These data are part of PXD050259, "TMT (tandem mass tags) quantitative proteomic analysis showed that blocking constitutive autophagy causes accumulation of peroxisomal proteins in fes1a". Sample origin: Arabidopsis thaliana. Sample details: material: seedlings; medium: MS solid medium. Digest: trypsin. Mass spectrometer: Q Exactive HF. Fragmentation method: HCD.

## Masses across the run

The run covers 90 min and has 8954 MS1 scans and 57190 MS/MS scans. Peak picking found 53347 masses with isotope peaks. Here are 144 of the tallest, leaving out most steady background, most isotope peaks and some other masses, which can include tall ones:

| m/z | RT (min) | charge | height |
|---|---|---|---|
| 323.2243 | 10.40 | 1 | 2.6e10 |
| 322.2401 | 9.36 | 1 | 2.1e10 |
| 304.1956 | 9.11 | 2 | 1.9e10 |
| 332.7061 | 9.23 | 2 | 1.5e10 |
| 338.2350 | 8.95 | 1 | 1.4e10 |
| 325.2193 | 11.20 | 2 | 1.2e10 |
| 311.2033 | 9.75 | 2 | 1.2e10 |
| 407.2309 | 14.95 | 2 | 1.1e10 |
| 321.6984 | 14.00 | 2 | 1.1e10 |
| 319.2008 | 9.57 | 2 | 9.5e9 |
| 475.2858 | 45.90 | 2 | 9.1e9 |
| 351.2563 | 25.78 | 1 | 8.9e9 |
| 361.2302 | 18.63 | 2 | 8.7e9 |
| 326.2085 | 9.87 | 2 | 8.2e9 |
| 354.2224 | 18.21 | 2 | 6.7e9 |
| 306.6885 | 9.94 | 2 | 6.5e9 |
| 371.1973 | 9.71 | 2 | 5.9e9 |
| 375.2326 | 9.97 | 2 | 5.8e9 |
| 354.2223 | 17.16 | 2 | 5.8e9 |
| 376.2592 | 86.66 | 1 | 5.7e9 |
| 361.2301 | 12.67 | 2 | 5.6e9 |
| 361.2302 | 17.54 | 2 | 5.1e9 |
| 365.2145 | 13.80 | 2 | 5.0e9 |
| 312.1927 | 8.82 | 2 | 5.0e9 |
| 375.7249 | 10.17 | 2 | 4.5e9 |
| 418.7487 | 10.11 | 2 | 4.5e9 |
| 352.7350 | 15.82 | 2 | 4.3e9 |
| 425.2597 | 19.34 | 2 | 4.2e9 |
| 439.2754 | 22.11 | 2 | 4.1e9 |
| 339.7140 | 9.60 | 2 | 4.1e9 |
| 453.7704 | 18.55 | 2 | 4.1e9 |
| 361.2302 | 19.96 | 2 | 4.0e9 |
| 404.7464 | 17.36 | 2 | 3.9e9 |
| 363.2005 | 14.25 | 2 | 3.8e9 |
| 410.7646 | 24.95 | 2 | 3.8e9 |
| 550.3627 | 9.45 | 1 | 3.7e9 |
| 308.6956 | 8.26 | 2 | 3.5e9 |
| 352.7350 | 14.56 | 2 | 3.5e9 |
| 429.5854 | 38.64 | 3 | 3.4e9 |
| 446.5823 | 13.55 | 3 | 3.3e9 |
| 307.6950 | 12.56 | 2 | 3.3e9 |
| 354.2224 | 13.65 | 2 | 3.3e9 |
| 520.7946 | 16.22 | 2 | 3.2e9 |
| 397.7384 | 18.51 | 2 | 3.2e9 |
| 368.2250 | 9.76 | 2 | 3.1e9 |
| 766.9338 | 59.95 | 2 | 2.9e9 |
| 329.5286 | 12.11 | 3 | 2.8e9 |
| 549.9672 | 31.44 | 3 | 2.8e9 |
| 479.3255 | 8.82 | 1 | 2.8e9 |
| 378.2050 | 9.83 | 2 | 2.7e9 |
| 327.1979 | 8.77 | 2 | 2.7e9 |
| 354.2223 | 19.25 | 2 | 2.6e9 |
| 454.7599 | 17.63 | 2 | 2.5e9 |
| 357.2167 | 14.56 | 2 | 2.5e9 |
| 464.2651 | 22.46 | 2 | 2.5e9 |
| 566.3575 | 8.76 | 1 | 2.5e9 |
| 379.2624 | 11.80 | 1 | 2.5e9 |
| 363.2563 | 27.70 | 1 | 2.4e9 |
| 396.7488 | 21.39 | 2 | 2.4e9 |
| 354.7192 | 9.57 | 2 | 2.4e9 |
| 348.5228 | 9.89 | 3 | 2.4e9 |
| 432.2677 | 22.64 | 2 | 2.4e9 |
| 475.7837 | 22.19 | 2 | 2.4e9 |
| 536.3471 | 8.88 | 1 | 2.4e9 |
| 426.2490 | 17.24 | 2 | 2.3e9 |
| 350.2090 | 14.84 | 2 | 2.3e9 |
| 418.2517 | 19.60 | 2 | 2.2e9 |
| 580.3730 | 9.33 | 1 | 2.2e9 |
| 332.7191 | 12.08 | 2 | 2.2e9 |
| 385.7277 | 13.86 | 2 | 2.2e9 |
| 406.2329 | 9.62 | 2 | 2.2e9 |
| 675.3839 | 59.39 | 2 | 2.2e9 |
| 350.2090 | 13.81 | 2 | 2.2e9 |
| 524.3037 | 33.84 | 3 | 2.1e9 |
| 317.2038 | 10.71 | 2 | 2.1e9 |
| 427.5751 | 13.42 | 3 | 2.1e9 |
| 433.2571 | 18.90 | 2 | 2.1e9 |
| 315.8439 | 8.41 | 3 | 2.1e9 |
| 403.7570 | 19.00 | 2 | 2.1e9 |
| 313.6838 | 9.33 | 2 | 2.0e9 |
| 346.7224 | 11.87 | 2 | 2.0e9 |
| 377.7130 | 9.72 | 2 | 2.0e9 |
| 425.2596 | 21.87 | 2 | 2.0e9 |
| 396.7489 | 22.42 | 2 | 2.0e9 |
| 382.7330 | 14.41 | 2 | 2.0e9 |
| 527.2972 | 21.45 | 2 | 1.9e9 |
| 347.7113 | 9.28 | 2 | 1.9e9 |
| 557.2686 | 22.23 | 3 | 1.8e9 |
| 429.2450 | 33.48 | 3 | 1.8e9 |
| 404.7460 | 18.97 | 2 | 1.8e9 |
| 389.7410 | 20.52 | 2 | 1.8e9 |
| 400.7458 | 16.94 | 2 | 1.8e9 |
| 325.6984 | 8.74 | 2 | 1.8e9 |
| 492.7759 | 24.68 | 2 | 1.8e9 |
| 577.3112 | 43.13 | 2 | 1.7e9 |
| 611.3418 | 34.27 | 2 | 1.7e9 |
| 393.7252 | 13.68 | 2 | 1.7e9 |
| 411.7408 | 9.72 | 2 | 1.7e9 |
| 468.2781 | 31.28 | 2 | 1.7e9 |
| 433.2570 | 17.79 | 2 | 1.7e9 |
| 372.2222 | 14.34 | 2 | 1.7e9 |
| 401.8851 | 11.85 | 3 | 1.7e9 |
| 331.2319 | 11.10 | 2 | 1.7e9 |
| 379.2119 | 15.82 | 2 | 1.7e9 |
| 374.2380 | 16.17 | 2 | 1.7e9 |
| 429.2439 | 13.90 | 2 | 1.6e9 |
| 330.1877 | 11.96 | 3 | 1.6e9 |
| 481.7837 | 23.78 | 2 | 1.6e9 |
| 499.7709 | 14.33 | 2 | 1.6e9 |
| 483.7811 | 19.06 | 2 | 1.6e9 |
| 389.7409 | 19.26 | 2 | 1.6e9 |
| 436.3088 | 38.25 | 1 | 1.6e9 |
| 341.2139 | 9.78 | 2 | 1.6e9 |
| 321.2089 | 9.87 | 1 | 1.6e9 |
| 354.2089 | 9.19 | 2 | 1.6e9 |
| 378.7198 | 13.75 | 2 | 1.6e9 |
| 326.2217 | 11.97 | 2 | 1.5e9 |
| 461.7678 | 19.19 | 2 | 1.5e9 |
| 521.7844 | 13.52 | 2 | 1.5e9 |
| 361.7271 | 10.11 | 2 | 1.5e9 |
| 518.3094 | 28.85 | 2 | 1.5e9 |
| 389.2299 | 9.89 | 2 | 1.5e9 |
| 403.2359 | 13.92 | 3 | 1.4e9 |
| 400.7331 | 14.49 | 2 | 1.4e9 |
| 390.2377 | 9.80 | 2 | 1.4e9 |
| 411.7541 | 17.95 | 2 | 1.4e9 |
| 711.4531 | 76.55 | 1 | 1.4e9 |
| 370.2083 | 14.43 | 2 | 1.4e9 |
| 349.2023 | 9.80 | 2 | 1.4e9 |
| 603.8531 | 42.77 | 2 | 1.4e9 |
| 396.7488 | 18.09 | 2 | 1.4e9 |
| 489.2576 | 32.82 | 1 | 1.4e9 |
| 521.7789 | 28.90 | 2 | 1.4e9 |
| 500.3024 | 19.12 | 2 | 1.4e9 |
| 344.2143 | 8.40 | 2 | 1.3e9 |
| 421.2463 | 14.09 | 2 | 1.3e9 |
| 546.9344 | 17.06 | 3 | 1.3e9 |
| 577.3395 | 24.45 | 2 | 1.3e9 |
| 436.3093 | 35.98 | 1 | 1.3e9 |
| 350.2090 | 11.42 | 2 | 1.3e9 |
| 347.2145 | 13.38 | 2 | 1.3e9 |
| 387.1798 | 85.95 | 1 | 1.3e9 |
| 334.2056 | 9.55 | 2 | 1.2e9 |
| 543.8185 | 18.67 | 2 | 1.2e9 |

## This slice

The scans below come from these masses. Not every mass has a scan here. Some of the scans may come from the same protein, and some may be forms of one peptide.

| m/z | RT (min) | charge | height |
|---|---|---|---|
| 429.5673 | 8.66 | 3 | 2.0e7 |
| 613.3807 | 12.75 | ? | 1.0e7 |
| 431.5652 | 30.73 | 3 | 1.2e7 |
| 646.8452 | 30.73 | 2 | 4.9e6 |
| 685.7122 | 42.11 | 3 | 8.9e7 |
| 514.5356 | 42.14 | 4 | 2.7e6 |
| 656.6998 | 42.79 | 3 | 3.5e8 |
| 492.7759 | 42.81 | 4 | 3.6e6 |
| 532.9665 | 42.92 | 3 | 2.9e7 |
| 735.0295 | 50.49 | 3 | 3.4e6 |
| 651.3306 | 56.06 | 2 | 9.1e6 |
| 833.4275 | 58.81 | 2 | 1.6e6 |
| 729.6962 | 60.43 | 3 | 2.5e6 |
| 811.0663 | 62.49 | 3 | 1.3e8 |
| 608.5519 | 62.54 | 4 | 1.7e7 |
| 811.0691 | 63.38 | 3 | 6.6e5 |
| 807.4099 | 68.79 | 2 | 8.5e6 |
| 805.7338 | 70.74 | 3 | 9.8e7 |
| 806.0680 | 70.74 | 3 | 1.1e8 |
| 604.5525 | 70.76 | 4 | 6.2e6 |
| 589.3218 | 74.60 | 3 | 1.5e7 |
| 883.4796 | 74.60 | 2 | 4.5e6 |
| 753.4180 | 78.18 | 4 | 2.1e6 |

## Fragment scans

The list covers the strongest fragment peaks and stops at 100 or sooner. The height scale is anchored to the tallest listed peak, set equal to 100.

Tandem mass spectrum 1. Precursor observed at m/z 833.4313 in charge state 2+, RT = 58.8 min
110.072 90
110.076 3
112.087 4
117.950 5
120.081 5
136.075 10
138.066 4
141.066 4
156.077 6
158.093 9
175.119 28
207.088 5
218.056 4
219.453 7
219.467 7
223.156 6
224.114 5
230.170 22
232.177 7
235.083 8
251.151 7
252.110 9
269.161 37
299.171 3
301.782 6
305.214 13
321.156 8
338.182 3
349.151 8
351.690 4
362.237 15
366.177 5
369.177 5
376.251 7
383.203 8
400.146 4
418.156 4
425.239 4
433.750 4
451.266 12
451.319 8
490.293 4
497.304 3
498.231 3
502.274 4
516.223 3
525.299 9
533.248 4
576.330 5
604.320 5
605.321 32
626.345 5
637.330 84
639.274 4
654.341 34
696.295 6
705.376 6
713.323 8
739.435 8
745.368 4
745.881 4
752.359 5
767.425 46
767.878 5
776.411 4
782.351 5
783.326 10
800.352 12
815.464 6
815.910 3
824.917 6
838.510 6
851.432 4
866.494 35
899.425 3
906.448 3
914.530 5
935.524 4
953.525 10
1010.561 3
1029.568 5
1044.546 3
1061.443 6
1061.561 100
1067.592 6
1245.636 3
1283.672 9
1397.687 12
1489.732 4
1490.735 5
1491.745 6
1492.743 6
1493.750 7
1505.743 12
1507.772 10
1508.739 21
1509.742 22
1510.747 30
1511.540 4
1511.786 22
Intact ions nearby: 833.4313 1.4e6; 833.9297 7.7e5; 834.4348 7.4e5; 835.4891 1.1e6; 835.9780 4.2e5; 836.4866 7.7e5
Identified fragments:
269.161,y2
383.203,y3
498.231,y4
713.323,y7
800.352,y8
899.425,y9
362.237,b1
525.299,b2
654.341,b3
767.425,b4
866.494,b5
953.525,b6
1397.687,b11
767.878,b12^2
251.151,y2-18
366.177,y3-17
639.274,y6-17
696.295,y7-17
782.351,y8-18
783.326,y8-17
935.524,b6-18
497.304,a2
626.345,a3
739.435,a4
824.917,precursor-17^2
110.072,H immonium
136.075,Y immonium
305.214,whole tag
Rank 1: (tmtpro)-GYELVSGGTDNHL (prob. 0.90)

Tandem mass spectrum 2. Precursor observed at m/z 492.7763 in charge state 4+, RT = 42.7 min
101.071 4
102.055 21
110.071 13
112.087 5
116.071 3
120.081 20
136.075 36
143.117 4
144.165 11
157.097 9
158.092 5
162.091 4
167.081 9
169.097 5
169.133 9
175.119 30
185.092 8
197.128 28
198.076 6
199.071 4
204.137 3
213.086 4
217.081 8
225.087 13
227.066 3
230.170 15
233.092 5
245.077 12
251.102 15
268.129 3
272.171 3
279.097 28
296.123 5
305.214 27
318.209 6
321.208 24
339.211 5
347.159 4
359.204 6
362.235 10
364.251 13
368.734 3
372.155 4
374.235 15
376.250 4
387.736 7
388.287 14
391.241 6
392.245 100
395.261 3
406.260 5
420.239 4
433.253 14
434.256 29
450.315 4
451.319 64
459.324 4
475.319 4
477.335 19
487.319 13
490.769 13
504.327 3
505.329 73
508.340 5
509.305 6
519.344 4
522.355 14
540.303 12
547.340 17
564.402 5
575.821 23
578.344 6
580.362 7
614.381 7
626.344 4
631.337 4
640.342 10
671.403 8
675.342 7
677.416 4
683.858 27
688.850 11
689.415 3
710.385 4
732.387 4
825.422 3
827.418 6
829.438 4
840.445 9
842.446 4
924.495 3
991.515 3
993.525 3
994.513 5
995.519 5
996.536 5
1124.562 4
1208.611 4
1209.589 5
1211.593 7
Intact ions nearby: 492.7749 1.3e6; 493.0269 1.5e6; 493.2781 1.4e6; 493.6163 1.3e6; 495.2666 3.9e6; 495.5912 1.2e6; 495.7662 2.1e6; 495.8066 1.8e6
Identified fragments:
175.119,y1
368.734,y3^2
433.253,y4^2
490.769,y5^2
540.303,y6^2
575.821,y7^2
640.342,y8^2
683.858,y9^2
732.387,y10^2
392.245,b1
505.329,b2
689.415,b4
158.092,y1-17
631.337,y8-18^2
675.342,y9-17^2
487.319,b2-18
671.403,b4-18
364.251,a1
477.335,a2
102.055,E immonium
112.087,R-17 immonium
305.214,whole tag
Rank 1: (tmtpro)-SLPSEAVDEK(tmtpro)ER (prob. 0.99)

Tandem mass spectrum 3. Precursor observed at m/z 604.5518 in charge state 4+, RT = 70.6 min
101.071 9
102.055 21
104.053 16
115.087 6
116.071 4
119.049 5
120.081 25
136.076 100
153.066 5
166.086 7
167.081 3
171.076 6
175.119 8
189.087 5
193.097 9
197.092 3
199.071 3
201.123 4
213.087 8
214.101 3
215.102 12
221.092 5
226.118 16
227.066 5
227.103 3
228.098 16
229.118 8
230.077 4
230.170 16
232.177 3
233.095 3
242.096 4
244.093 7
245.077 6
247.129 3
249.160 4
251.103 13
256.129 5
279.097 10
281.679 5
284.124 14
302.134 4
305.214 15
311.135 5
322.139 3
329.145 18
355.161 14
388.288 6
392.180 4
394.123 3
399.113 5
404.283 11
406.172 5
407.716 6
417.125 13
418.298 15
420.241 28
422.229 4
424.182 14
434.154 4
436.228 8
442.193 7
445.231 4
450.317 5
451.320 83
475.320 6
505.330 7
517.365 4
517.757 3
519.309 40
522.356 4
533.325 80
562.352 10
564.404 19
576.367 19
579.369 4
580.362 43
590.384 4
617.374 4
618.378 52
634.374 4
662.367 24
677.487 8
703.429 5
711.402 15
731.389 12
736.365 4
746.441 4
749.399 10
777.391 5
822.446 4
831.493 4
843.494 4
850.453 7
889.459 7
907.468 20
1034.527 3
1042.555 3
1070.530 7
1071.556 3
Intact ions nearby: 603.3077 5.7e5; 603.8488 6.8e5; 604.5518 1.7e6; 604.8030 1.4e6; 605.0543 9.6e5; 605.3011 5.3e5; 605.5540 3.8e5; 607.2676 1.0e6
Identified fragments:
451.320,y1
580.362,y2
711.402,y3
418.298,b1
533.325,b2
662.367,b3
749.399,b4
850.453,b5
907.468,b6
1070.530,b7
562.352,y2-18
281.679,y2-18^2
731.389,b4-18
889.459,b6-18
505.330,a2
634.374,a3
171.076,internal ST-18
189.087,internal ST
193.097,internal GY-28
201.123,internal ID-28
221.092,internal GY
227.066,internal DE-18
229.118,internal ID
244.093,internal DQ
245.077,internal DE
251.103,internal DY-28
279.097,internal DY
322.139,internal TGY
392.180,internal YID
394.123,internal DYD
101.071,Q immonium
102.055,E immonium
104.053,M immonium
136.076,Y immonium
305.214,whole tag
Rank 1: (tmtpro)-LDESTGYIDYDQMEK(tmtpro) (prob. 0.99)

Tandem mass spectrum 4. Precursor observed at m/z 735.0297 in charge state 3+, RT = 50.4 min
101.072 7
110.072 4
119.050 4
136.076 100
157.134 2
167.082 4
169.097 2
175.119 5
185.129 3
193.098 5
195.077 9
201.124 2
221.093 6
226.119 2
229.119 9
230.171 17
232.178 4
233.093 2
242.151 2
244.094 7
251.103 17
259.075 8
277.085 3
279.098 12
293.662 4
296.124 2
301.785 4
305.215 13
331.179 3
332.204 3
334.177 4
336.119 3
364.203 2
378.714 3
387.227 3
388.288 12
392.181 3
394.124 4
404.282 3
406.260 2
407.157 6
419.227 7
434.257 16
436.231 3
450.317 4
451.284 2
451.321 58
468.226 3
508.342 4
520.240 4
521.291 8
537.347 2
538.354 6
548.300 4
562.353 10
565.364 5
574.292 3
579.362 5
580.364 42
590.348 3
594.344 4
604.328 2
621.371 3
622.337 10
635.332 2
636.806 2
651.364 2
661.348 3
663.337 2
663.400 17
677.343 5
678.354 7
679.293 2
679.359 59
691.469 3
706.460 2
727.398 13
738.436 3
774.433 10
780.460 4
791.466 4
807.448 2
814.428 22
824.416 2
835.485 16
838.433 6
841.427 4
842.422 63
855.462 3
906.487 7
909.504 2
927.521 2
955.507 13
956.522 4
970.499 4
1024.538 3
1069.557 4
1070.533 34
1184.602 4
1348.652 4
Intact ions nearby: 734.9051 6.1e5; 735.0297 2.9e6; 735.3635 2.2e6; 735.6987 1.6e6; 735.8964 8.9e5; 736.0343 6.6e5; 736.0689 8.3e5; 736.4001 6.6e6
Identified fragments:
451.321,y1
580.364,y2
727.398,y3
364.203,y3^2
855.462,y4
434.257,b1
521.291,b2
622.337,b3
679.359,b4
842.422,b5
955.507,b6
1070.533,b7
562.353,y2-18
663.400,y3-64
332.204,y3-64^2
838.433,y4-17
419.227,y4-18^2
906.487,y5-64
1069.557,y6-64
604.328,b3-18
661.348,b4-18
824.416,b5-18
406.260,a1
594.344,a3
651.364,a4
814.428,a5
193.098,internal GY-28
201.124,internal ID-28
221.093,internal GY
229.119,internal ID
244.094,internal DQ
251.103,internal DY-28
259.075,internal M(ox)E-18
277.085,internal M(ox)E
279.098,internal DY
334.177,internal GYI
392.181,internal YID
394.124,internal DYD
407.157,internal YDQ
101.072,Q immonium
136.076,Y immonium
305.215,whole tag
Rank 1: (tmtpro)-ESTGYIDYDQM(ox)EK(tmtpro) (prob. 0.99)

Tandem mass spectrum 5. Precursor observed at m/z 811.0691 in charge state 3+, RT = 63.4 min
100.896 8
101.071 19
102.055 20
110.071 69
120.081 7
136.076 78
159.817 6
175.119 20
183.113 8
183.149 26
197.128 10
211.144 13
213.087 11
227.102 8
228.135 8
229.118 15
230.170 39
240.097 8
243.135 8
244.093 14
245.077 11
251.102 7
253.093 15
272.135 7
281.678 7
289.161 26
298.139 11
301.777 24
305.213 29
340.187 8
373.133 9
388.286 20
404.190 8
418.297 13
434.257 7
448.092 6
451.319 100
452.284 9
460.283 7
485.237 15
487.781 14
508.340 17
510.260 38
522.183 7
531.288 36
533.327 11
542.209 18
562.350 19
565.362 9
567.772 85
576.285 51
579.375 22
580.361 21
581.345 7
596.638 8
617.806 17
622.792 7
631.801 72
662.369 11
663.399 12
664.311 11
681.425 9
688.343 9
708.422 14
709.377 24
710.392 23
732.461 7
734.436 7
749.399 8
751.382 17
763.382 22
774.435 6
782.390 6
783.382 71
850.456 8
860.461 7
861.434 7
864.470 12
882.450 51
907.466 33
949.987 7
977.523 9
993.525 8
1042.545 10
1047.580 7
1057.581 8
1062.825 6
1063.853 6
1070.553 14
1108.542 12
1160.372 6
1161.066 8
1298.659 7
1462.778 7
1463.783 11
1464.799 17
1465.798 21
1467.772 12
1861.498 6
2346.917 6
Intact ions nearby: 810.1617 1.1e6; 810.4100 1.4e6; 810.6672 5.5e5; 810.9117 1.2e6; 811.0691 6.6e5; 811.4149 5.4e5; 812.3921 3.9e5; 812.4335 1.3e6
Relative to scan 3, this peptide measures about 16.01 Da heavier. The peaks in common include that scan's b2, b3, b4, b5, b6, b7, y1 and y2.
Identified fragments:
451.319,y1
580.361,y2
418.297,b1
533.327,b2
662.369,b3
749.399,b4
850.456,b5
907.466,b6
1070.553,b7
1298.659,b9
562.350,y2-18
281.678,y2-18^2
663.399,y3-64
709.377,y3-18
1042.545,a7
522.183,internal DYDQ
101.071,Q immonium
102.055,E immonium
136.076,Y immonium
305.213,whole tag
Rank 1: (tmtpro)-LDESTGYIDYDQM(ox)EK(tmtpro) (prob. 0.98)

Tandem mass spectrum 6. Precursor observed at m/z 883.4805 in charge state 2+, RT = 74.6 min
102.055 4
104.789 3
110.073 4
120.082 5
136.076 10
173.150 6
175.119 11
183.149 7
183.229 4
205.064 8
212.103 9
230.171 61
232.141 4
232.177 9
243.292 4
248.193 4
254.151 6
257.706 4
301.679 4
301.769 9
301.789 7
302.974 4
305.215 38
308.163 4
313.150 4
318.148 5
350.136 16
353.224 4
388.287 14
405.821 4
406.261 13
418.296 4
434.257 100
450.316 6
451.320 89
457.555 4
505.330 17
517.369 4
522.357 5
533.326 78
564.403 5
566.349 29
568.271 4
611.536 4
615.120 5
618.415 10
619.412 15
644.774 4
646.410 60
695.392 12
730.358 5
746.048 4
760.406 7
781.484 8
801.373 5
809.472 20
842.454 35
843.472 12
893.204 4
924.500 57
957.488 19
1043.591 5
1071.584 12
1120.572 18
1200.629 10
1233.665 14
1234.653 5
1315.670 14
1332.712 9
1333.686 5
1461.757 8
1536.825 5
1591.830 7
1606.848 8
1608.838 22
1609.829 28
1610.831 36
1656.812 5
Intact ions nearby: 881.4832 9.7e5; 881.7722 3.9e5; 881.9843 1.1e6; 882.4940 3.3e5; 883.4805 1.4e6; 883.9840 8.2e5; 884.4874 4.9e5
Identified fragments:
451.320,y1
566.349,y2
695.392,y3
842.454,y4
957.488,y5
1332.712,y8
434.257,b1
533.326,b2
646.410,b3
809.472,b4
924.500,b5
1071.584,b6
1200.629,b7
1315.670,y8-17
406.261,a1
505.330,a2
618.415,a3
781.484,a4
102.055,E immonium
120.082,F immonium
136.076,Y immonium
305.215,whole tag
Rank 1: (tmtpro)-EVLYDFEDK(tmtpro) (prob. 0.99)

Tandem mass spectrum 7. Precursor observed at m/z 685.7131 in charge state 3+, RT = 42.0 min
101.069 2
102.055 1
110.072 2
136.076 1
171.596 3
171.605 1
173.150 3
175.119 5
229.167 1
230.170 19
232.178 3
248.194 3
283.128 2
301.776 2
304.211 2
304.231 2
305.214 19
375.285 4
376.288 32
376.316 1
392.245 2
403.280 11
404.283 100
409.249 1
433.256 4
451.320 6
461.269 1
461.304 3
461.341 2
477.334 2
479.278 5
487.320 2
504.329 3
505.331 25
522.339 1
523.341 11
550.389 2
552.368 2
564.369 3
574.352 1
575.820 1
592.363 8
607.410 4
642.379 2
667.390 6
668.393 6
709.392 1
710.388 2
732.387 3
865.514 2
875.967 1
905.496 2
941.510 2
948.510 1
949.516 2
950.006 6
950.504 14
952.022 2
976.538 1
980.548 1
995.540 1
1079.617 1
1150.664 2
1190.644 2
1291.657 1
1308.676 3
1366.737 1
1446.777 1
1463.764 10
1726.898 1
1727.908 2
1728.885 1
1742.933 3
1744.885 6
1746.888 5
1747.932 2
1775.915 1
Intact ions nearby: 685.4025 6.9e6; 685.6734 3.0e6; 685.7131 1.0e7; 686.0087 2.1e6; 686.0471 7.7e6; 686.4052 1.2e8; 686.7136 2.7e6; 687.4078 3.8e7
Against scan 2, the neutral mass is about 87.04 Da heavier. Shared peaks include scan 2's b1, y1, y4^2, y7^2 and y10^2. Shifted by that mass: that scan's b2 to 592.363 (b3 here).
Identified fragments:
175.119,y1
865.514,y4
433.256,y4^2
980.548,y5
1079.617,y6
575.820,y7^2
1366.737,y9
1463.764,y10
732.387,y10^2
392.245,b1
479.278,b2
592.363,b3
905.496,b6
976.538,b7
1190.644,b9
461.269,b2-18
574.352,b3-18
564.369,a3
102.055,E immonium
305.214,whole tag
Rank 1: (tmtpro)-SSLPSEAVDEK(tmtpro)ER (prob. 0.90)

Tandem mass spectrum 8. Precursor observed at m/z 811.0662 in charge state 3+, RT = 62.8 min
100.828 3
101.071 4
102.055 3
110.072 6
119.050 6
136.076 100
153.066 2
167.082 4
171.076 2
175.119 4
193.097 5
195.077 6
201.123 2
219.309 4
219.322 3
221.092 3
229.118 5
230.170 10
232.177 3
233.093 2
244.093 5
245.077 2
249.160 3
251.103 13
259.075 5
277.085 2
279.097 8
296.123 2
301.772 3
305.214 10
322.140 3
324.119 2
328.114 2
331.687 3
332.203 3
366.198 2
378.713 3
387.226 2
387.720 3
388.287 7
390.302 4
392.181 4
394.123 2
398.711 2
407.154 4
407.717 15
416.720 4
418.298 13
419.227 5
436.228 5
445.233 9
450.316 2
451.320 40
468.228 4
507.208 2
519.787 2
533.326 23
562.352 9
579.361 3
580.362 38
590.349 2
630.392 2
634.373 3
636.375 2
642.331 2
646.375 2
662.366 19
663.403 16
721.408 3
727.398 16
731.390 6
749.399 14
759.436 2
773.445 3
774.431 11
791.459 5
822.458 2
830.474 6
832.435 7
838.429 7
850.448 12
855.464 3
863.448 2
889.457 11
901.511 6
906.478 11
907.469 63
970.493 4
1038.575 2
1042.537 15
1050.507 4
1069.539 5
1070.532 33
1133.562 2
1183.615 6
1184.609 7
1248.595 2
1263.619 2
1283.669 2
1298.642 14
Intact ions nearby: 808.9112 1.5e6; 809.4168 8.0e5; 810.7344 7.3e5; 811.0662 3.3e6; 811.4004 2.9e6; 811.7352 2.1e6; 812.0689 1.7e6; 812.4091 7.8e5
Same precursor as scan 5. Shared peaks include scan 5's b3, b4, b5, b6, b7, b9, y1 and y2.
Identified fragments:
451.320,y1
580.362,y2
727.398,y3
855.464,y4
418.298,b1
533.326,b2
662.366,b3
749.399,b4
850.448,b5
907.469,b6
1070.532,b7
1183.615,b8
1298.642,b9
562.352,y2-18
663.403,y3-64
791.459,y4-64
838.429,y4-17
419.227,y4-18^2
731.390,b4-18
832.435,b5-18
889.457,b6-18
390.302,a1
634.373,a3
721.408,a4
822.458,a5
1042.537,a7
193.097,internal GY-28
201.123,internal ID-28
221.092,internal GY
229.118,internal ID
244.093,internal DQ
245.077,internal DE
251.103,internal DY-28
259.075,internal M(ox)E-18
277.085,internal M(ox)E
279.097,internal DY
322.140,internal TGY
392.181,internal YID
394.123,internal DYD
407.154,internal YDQ
507.208,internal IDYD
101.071,Q immonium
102.055,E immonium
136.076,Y immonium
305.214,whole tag
1184.609,b8 M+1
Rank 1: (tmtpro)-LDESTGYIDYDQM(ox)EK(tmtpro) (prob. 0.99)

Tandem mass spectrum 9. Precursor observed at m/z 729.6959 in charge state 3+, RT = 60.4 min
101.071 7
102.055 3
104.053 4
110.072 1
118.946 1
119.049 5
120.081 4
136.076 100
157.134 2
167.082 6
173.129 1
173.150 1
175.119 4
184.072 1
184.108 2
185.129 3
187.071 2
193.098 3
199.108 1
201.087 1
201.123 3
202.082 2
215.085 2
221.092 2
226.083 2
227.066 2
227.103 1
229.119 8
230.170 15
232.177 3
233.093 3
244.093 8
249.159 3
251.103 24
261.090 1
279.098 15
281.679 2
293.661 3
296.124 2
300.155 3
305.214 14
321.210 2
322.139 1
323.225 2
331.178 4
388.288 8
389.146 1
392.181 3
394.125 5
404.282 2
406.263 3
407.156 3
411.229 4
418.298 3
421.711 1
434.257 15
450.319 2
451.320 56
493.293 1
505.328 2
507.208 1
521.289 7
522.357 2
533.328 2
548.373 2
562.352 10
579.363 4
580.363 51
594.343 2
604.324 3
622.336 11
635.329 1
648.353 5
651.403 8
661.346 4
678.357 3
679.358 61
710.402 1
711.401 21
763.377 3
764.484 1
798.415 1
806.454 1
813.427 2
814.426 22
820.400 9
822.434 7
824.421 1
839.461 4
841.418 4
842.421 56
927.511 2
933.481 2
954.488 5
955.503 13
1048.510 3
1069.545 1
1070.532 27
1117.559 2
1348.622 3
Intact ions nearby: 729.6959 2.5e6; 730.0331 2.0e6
Against scan 4, the neutral mass is about 16.00 Da lighter. The peaks in common include that scan's b2, b3, b4, b5, b6, b7, y1 and y2. Moved by the same mass: that scan's y3 to 711.401, y4 to 839.461.
Identified fragments:
451.320,y1
580.363,y2
711.401,y3
839.461,y4
954.488,y5
1117.559,y6
434.257,b1
521.289,b2
622.336,b3
679.358,b4
842.421,b5
955.503,b6
1070.532,b7
1348.622,b9
562.352,y2-18
281.679,y2-18^2
822.434,y4-17
411.229,y4-18^2
604.324,b3-18
661.346,b4-18
406.263,a1
493.293,a2
594.343,a3
814.426,a5
927.511,a6
193.098,internal GY-28
201.123,internal ID-28
221.092,internal GY
229.119,internal ID
244.093,internal DQ
251.103,internal DY-28
261.090,internal ME
279.098,internal DY
322.139,internal TGY
389.146,internal QME
392.181,internal YID
394.125,internal DYD
407.156,internal YDQ
507.208,internal IDYD
101.071,Q immonium
102.055,E immonium
104.053,M immonium
136.076,Y immonium
305.214,whole tag
Rank 1: (tmtpro)-ESTGYIDYDQMEK(tmtpro) (prob. 0.99)

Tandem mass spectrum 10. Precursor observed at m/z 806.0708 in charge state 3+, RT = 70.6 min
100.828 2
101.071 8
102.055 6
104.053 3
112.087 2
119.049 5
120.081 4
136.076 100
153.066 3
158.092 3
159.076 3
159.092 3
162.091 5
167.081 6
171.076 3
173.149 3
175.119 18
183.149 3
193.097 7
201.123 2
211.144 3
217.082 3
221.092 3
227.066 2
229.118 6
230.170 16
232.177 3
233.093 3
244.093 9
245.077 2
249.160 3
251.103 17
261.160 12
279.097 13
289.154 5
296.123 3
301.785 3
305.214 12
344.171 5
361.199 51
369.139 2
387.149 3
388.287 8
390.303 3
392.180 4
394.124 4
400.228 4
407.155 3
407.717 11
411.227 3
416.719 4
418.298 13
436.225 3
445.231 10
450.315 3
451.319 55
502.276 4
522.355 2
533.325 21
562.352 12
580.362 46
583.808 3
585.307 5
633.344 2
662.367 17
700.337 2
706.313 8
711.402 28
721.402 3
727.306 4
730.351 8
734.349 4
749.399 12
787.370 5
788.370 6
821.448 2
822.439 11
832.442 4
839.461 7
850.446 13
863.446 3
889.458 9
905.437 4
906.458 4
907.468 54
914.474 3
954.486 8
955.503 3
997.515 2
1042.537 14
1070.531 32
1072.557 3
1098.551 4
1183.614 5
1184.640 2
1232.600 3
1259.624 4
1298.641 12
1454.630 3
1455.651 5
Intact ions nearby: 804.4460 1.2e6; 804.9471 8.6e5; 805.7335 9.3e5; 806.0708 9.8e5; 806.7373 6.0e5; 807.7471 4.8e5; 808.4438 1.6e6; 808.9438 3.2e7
Identified fragments:
451.319,y1
580.362,y2
711.402,y3
839.461,y4
954.486,y5
418.298,b1
533.325,b2
662.367,b3
749.399,b4
850.446,b5
907.468,b6
1070.531,b7
1183.614,b8
1298.641,b9
562.352,y2-18
821.448,y4-18
822.439,y4-17
411.227,y4-18^2
832.442,b5-18
889.458,b6-18
390.303,a1
721.402,a4
1042.537,a7
159.076,internal TG
193.097,internal GY-28
201.123,internal ID-28
217.082,internal ES
221.092,internal GY
227.066,internal DE-18
229.118,internal ID
244.093,internal DQ
245.077,internal DE
251.103,internal DY-28
279.097,internal DY
392.180,internal YID
394.124,internal DYD
407.155,internal YDQ
101.071,Q immonium
102.055,E immonium
104.053,M immonium
136.076,Y immonium
305.214,whole tag
Rank 1: (tmtpro)-LDESTGYIDYDQMEK(tmtpro) at M+1 (prob. 0.99)

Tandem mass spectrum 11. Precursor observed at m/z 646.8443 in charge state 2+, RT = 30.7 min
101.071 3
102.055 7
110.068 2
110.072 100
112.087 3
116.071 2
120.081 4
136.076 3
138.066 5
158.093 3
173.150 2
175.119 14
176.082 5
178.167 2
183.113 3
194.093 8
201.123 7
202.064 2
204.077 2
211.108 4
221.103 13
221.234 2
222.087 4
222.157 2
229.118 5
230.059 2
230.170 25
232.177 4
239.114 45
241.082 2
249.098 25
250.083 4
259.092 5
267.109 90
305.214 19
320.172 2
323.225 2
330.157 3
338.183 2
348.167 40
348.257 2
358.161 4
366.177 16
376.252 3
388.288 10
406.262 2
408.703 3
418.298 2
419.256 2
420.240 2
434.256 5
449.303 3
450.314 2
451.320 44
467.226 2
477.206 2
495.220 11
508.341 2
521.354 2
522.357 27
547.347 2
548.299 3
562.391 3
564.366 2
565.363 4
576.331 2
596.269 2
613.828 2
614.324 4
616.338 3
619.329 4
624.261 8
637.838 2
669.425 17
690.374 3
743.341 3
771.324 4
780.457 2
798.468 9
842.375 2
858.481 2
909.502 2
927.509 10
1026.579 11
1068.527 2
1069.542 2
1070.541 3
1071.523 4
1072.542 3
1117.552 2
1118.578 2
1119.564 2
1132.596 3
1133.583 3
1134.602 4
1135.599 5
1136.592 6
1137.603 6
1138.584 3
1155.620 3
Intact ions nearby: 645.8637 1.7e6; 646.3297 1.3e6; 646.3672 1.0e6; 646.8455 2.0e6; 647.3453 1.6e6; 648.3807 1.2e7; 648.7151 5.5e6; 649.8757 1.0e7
Identified fragments:
451.320,y1
522.357,y2
669.425,y3
798.468,y4
927.509,y5
1026.579,y6
1155.620,y7
267.109,b2
366.177,b3
495.220,b4
624.261,b5
771.324,b6
842.375,b7
780.457,y4-18
909.502,y5-18
1137.603,y7-18
1138.584,y7-17
249.098,b2-18
348.167,b3-18
477.206,b4-18
239.114,a2
338.183,a3
467.226,a4
596.269,a5
743.341,a6
637.838,precursor-18^2
201.123,internal EV-28
211.108,internal EV-18
229.118,internal EV
241.082,internal EE-18
259.092,internal EE
358.161,internal EVE
102.055,E immonium
110.072,H immonium
120.081,F immonium
305.214,whole tag
Rank 1: HEVEEFAK(tmtpro) (prob. 0.99)

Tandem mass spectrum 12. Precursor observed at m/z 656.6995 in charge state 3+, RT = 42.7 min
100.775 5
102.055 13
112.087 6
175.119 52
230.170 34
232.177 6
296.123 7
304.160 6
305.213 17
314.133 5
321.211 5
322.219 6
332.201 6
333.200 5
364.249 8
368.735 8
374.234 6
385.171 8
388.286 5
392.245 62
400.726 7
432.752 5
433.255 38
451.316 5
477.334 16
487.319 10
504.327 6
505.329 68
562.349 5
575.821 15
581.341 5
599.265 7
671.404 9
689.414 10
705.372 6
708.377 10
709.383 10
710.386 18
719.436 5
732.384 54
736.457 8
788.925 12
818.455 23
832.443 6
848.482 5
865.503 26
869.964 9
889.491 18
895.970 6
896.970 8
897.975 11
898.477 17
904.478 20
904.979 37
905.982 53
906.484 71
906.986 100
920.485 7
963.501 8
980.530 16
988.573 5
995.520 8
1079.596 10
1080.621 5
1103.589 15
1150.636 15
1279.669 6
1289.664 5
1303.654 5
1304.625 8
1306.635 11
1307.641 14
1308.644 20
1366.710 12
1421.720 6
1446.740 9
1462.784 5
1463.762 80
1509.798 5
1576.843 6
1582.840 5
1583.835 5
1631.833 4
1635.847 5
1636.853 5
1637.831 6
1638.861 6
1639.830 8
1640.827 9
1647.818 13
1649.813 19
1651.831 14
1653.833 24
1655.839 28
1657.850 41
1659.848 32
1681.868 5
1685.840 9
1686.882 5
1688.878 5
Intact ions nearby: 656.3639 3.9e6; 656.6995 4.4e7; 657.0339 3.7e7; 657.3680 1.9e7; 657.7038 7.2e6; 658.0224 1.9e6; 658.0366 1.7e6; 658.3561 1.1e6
Same neutral mass as scan 2, in a different charge state and at about the same time. Shared peaks include that scan's b1, b2, b4, y1, y3^2, y4^2, y7^2 and y10^2.
Identified fragments:
175.119,y1
304.160,y2
736.457,y3
368.735,y3^2
865.503,y4
433.255,y4^2
980.530,y5
1079.596,y6
1150.636,y7
575.821,y7^2
1279.669,y8
1366.710,y9
1463.762,y10
732.384,y10^2
1576.843,y11
788.925,y11^2
392.245,b1
505.329,b2
689.414,b4
818.455,b5
889.491,b6
1103.589,b8
719.436,y3-17
848.482,y4-17
963.501,y5-17
1446.740,y10-17
487.319,b2-18
671.404,b4-18
364.249,a1
477.334,a2
296.123,internal PSE-18
314.133,internal PSE
385.171,internal PSEA
562.349,internal EK(tmtpro)
599.265,internal PSEAVD
102.055,E immonium
112.087,R-17 immonium
305.213,whole tag
Rank 1: (tmtpro)-SLPSEAVDEK(tmtpro)ER (prob. 0.99)

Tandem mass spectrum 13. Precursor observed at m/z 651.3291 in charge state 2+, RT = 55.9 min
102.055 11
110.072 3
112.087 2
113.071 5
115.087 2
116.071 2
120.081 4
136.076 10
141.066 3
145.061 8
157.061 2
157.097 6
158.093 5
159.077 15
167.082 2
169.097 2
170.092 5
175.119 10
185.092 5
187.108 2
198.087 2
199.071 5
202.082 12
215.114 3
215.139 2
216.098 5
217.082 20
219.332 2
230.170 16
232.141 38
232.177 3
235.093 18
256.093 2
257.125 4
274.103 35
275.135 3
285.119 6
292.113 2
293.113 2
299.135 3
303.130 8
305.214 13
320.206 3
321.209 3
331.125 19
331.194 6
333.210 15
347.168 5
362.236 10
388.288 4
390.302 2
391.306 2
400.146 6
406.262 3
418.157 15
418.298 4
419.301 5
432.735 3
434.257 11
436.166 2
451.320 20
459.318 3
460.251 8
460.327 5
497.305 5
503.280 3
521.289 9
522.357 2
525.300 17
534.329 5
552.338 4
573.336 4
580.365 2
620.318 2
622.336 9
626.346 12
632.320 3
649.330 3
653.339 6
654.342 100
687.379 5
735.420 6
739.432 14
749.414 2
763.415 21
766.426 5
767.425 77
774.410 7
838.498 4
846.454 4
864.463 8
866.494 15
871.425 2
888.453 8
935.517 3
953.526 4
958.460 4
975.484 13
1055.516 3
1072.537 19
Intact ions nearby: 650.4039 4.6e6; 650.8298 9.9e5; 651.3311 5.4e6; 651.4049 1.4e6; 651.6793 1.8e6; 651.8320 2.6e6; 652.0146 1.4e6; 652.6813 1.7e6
Relative to scan 1, the neutral mass is about 364.20 Da lighter. Shared peaks include scan 1's b1, b2, b3, b4, b5 and b6.
Identified fragments:
235.093,y2
292.113,y3
436.166,y5
362.236,b1
525.300,b2
654.342,b3
767.425,b4
866.494,b5
953.526,b6
217.082,y2-18
274.103,y3-18
331.125,y4-18
418.157,y5-18
749.414,b4-18
935.517,b6-18
497.305,a2
626.346,a3
739.432,a4
838.498,a5
141.066,internal GT-18
145.061,internal SG
159.077,internal GT
169.097,internal VS-18
187.108,internal VS
198.087,internal GGT-18
202.082,internal SGG
216.098,internal GGT
293.113,internal YE
303.130,internal SGGT
102.055,E immonium
136.076,Y immonium
305.214,whole tag
Rank 1: (tmtpro)-GYELVSGGTD (prob. 0.99)

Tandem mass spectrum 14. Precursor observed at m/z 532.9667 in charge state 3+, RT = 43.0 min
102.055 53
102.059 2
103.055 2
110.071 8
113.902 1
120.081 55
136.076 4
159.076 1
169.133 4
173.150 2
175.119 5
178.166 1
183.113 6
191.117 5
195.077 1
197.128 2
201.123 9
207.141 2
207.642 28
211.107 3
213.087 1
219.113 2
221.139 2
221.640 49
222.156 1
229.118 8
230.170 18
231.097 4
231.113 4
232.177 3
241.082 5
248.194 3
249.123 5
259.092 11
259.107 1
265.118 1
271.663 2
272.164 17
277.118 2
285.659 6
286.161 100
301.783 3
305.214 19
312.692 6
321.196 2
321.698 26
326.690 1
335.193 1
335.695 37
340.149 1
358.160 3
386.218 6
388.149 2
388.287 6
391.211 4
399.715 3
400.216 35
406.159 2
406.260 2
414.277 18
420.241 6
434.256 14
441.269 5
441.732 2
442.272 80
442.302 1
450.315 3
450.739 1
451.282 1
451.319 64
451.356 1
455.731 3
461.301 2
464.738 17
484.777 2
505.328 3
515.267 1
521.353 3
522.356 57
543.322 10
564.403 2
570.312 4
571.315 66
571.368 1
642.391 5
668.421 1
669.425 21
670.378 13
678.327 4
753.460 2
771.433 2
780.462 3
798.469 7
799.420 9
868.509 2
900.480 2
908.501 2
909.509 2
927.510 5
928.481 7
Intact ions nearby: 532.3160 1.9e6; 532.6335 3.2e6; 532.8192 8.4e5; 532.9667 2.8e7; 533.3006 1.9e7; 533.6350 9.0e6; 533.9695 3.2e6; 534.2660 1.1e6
Against scan 11, this peptide measures about 304.20 Da heavier. The peaks in common include that scan's y1, y2, y3, y4 and y5. Moved by the same mass: that scan's b2 to 571.315, b3 to 670.378, b4 to 799.420.
Identified fragments:
451.319,y1
522.356,y2
669.425,y3
798.469,y4
927.510,y5
442.272,b1
221.640,b1^2
571.315,b2
286.161,b2^2
670.378,b3
335.695,b3^2
799.420,b4
400.216,b4^2
464.738,b5^2
505.328,y2-17
780.462,y4-18
326.690,b3-18^2
391.211,b4-18^2
455.731,b5-18^2
414.277,a1
543.322,a2
642.391,a3
771.433,a4
191.117,internal FA-28
201.123,internal EV-28
211.107,internal EV-18
219.113,internal FA
229.118,internal EV
231.097,internal EE-28
241.082,internal EE-18
249.123,internal EF-28
259.092,internal EE
259.107,internal EF-18
277.118,internal EF
340.149,internal EVE-18
358.160,internal EVE
388.149,internal EEF-18
406.159,internal EEF
102.055,E immonium
110.071,H immonium
120.081,F immonium
305.214,whole tag
Rank 1: (tmtpro)-HEVEEFAK(tmtpro) (prob. 0.99)

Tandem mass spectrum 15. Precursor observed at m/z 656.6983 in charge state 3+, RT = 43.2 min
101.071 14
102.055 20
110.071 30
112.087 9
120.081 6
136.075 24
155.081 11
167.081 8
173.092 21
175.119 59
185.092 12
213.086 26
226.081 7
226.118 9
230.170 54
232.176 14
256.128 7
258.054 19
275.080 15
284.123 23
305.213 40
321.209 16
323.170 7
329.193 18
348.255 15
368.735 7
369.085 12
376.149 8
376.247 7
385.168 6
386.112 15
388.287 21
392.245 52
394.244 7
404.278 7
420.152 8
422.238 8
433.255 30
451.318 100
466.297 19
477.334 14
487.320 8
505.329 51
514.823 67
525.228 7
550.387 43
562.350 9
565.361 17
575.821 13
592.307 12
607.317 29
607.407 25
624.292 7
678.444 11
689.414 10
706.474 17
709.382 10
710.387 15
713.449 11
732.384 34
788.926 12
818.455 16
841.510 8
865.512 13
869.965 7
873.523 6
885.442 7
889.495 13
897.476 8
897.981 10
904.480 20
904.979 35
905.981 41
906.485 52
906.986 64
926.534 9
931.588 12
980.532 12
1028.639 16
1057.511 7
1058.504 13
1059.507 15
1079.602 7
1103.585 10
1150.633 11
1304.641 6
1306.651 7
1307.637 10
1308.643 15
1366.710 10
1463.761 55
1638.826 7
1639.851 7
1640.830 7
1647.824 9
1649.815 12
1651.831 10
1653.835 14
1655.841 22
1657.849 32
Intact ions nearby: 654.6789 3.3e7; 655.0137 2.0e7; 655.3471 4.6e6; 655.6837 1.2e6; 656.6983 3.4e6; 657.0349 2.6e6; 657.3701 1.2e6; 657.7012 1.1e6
Same neutral mass as scan 2, in a different charge state and at about the same time. Recurring here: that scan's b1, b2, b4, y1, y3^2, y4^2, y7^2 and y10^2.
Identified fragments:
175.119,y1
368.735,y3^2
433.255,y4^2
980.532,y5
1079.602,y6
1150.633,y7
575.821,y7^2
1366.710,y9
1463.761,y10
732.384,y10^2
788.926,y11^2
392.245,b1
505.329,b2
689.414,b4
818.455,b5
889.495,b6
1103.585,b8
487.320,b2-18
477.334,a2
385.168,internal PSEA
102.055,E immonium
112.087,R-17 immonium
305.213,whole tag
Rank 1: (tmtpro)-SLPSEAVDEK(tmtpro)ER (prob. 0.99)

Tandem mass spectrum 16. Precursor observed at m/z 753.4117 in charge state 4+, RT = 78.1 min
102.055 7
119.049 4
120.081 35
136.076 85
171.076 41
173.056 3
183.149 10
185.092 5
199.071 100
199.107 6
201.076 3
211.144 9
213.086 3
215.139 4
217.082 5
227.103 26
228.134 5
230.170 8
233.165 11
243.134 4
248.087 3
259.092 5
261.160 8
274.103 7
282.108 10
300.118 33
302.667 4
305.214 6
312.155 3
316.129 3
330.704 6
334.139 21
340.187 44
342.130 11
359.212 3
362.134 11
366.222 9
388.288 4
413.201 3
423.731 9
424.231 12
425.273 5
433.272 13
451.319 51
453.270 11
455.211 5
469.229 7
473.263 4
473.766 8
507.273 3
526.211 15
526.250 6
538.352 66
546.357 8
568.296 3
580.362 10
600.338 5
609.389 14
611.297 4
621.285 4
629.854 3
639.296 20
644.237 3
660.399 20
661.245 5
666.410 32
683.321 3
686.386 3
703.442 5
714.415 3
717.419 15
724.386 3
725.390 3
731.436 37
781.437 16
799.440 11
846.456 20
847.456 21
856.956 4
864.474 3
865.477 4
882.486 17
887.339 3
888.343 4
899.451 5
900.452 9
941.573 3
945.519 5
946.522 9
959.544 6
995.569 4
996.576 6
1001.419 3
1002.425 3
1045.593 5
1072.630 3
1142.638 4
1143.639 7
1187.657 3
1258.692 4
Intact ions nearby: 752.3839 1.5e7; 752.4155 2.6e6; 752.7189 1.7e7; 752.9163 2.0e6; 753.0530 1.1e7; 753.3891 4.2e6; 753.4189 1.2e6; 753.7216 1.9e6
Identified fragments:
451.319,y1
580.362,y2
717.419,y3
359.212,y3^2
846.456,y4
423.731,y4^2
959.544,y5
1072.630,y6
1187.657,y7
1258.692,y8
629.854,y8^2
686.386,y9^2
799.440,y11^2
856.956,y12^2
433.272,b1
546.357,b2
660.399,b3
731.436,b4
941.573,b6
714.415,b4-17
703.442,a4
102.055,E immonium
305.214,whole tag
847.456,y4 M+1
Rank 1: (tmtpro)-QLNAPLEEVDPEIADIIEHEK(tmtpro) (prob. 0.99)

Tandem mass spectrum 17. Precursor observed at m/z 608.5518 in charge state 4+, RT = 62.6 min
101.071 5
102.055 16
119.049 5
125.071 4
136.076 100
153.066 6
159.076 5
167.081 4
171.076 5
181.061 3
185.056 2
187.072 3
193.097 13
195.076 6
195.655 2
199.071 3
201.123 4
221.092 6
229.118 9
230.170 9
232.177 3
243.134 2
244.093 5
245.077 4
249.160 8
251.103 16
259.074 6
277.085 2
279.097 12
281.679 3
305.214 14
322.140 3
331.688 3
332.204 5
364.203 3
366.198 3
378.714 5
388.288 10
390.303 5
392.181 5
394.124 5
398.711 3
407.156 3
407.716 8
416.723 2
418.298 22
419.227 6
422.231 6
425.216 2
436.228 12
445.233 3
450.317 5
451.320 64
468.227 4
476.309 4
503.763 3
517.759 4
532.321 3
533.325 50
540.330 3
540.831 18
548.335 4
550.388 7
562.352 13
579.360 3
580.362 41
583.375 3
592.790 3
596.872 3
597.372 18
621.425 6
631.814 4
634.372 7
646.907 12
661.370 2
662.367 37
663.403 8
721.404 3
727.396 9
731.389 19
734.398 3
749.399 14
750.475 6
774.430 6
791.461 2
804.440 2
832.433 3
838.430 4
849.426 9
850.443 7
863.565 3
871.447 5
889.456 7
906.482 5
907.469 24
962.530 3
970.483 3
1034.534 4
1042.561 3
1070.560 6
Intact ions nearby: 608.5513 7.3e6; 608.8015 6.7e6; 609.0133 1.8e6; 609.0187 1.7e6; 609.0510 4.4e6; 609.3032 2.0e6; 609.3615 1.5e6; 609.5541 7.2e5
Same neutral mass as scan 8, at another charge and at about the same time. Recurring here: scan 8's b2, b3, b4, b5, b6, y1, y2 and y3.
Identified fragments:
451.320,y1
580.362,y2
727.396,y3
364.203,y3^2
970.483,y5
418.298,b1
533.325,b2
662.367,b3
749.399,b4
850.443,b5
907.469,b6
562.352,y2-18
281.679,y2-18^2
663.403,y3-64
332.204,y3-64^2
791.461,y4-64
838.430,y4-17
419.227,y4-18^2
906.482,y5-64
731.389,b4-18
832.433,b5-18
889.456,b6-18
390.303,a1
634.372,a3
721.404,a4
159.076,internal TG
193.097,internal GY-28
201.123,internal ID-28
221.092,internal GY
229.118,internal ID
244.093,internal DQ
245.077,internal DE
251.103,internal DY-28
259.074,internal M(ox)E-18
277.085,internal M(ox)E
279.097,internal DY
322.140,internal TGY
392.181,internal YID
394.124,internal DYD
407.156,internal YDQ
101.071,Q immonium
102.055,E immonium
136.076,Y immonium
305.214,whole tag
Rank 1: (tmtpro)-LDESTGYIDYDQM(ox)EK(tmtpro) (prob. 0.99)

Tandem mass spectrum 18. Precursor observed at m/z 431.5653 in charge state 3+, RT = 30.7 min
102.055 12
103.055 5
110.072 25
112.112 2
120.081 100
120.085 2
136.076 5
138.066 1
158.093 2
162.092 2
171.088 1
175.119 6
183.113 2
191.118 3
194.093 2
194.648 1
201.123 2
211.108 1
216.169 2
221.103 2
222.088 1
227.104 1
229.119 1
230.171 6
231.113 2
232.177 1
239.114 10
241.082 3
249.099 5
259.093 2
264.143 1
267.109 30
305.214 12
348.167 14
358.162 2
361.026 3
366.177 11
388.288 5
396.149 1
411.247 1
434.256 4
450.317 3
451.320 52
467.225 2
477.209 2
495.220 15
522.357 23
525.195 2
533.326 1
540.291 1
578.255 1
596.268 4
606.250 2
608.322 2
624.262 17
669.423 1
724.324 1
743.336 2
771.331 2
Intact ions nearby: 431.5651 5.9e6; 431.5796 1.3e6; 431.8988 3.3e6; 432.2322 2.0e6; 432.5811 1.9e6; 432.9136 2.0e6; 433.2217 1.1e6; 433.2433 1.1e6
Same neutral mass as scan 11, at another charge and at about the same time. The peaks in common include that scan's b2, b3, b4, b5, b6, y1, y2 and y3.
Identified fragments:
451.320,y1
522.357,y2
669.423,y3
267.109,b2
366.177,b3
495.220,b4
624.262,b5
771.331,b6
249.099,b2-18
348.167,b3-18
477.209,b4-18
606.250,b5-18
239.114,a2
467.225,a4
596.268,a5
743.336,a6
201.123,internal EV-28
211.108,internal EV-18
229.119,internal EV
241.082,internal EE-18
259.093,internal EE
358.162,internal EVE
102.055,E immonium
110.072,H immonium
120.081,F immonium
305.214,whole tag
Rank 1: HEVEEFAK(tmtpro) (prob. 0.99)

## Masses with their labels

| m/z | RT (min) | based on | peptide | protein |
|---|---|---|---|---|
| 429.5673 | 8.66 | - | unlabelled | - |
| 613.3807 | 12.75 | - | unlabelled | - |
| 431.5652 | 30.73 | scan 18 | HEVEEFAK(tmtpro) | SHM1 |
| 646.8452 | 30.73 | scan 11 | HEVEEFAK(tmtpro) | SHM1 |
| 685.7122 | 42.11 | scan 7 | (tmtpro)-SSLPSEAVDEK(tmtpro)ER | SHM1 |
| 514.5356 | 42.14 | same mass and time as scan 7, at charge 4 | (tmtpro)-SSLPSEAVDEK(tmtpro)ER | SHM1 |
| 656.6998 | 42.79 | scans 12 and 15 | (tmtpro)-SLPSEAVDEK(tmtpro)ER | SHM1 |
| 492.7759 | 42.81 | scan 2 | (tmtpro)-SLPSEAVDEK(tmtpro)ER | SHM1 |
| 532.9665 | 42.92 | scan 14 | (tmtpro)-HEVEEFAK(tmtpro) | SHM1 |
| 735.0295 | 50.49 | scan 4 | (tmtpro)-ESTGYIDYDQM(ox)EK(tmtpro) | SHM1 |
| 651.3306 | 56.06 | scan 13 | (tmtpro)-GYELVSGGTD | SHM1 |
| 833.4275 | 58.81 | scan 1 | (tmtpro)-GYELVSGGTDNHL | SHM1 |
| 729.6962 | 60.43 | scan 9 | (tmtpro)-ESTGYIDYDQMEK(tmtpro) | SHM1 |
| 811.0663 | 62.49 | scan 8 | (tmtpro)-LDESTGYIDYDQM(ox)EK(tmtpro) | SHM1 |
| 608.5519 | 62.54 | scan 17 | (tmtpro)-LDESTGYIDYDQM(ox)EK(tmtpro) | SHM1 |
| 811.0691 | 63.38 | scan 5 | (tmtpro)-LDESTGYIDYDQM(ox)EK(tmtpro) | SHM1 |
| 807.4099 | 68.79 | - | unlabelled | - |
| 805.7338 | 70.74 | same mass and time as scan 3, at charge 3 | (tmtpro)-LDESTGYIDYDQMEK(tmtpro) | SHM1 |
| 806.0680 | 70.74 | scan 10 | (tmtpro)-LDESTGYIDYDQMEK(tmtpro) at M+1 | SHM1 |
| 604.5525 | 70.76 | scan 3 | (tmtpro)-LDESTGYIDYDQMEK(tmtpro) | SHM1 |
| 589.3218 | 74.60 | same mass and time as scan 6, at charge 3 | (tmtpro)-EVLYDFEDK(tmtpro) | SHM1 |
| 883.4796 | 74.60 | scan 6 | (tmtpro)-EVLYDFEDK(tmtpro) | SHM1 |
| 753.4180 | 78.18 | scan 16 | (tmtpro)-QLNAPLEEVDPEIADIIEHEK(tmtpro) | SHM1 |

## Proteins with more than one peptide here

- Scans 1, 2, 3, 4, 5, 6, 7, 8, 9, 10, 11, 12, 13, 14, 15, 16, 17 and 18: 9 peptides of Serine hydroxymethyltransferase 1, mitochondrial (SHM1, Q9SZJ5). These scans cover residues 30-42, 50-70, 203-217, 311-319, 374-386 and 494-501 of its 517 residues.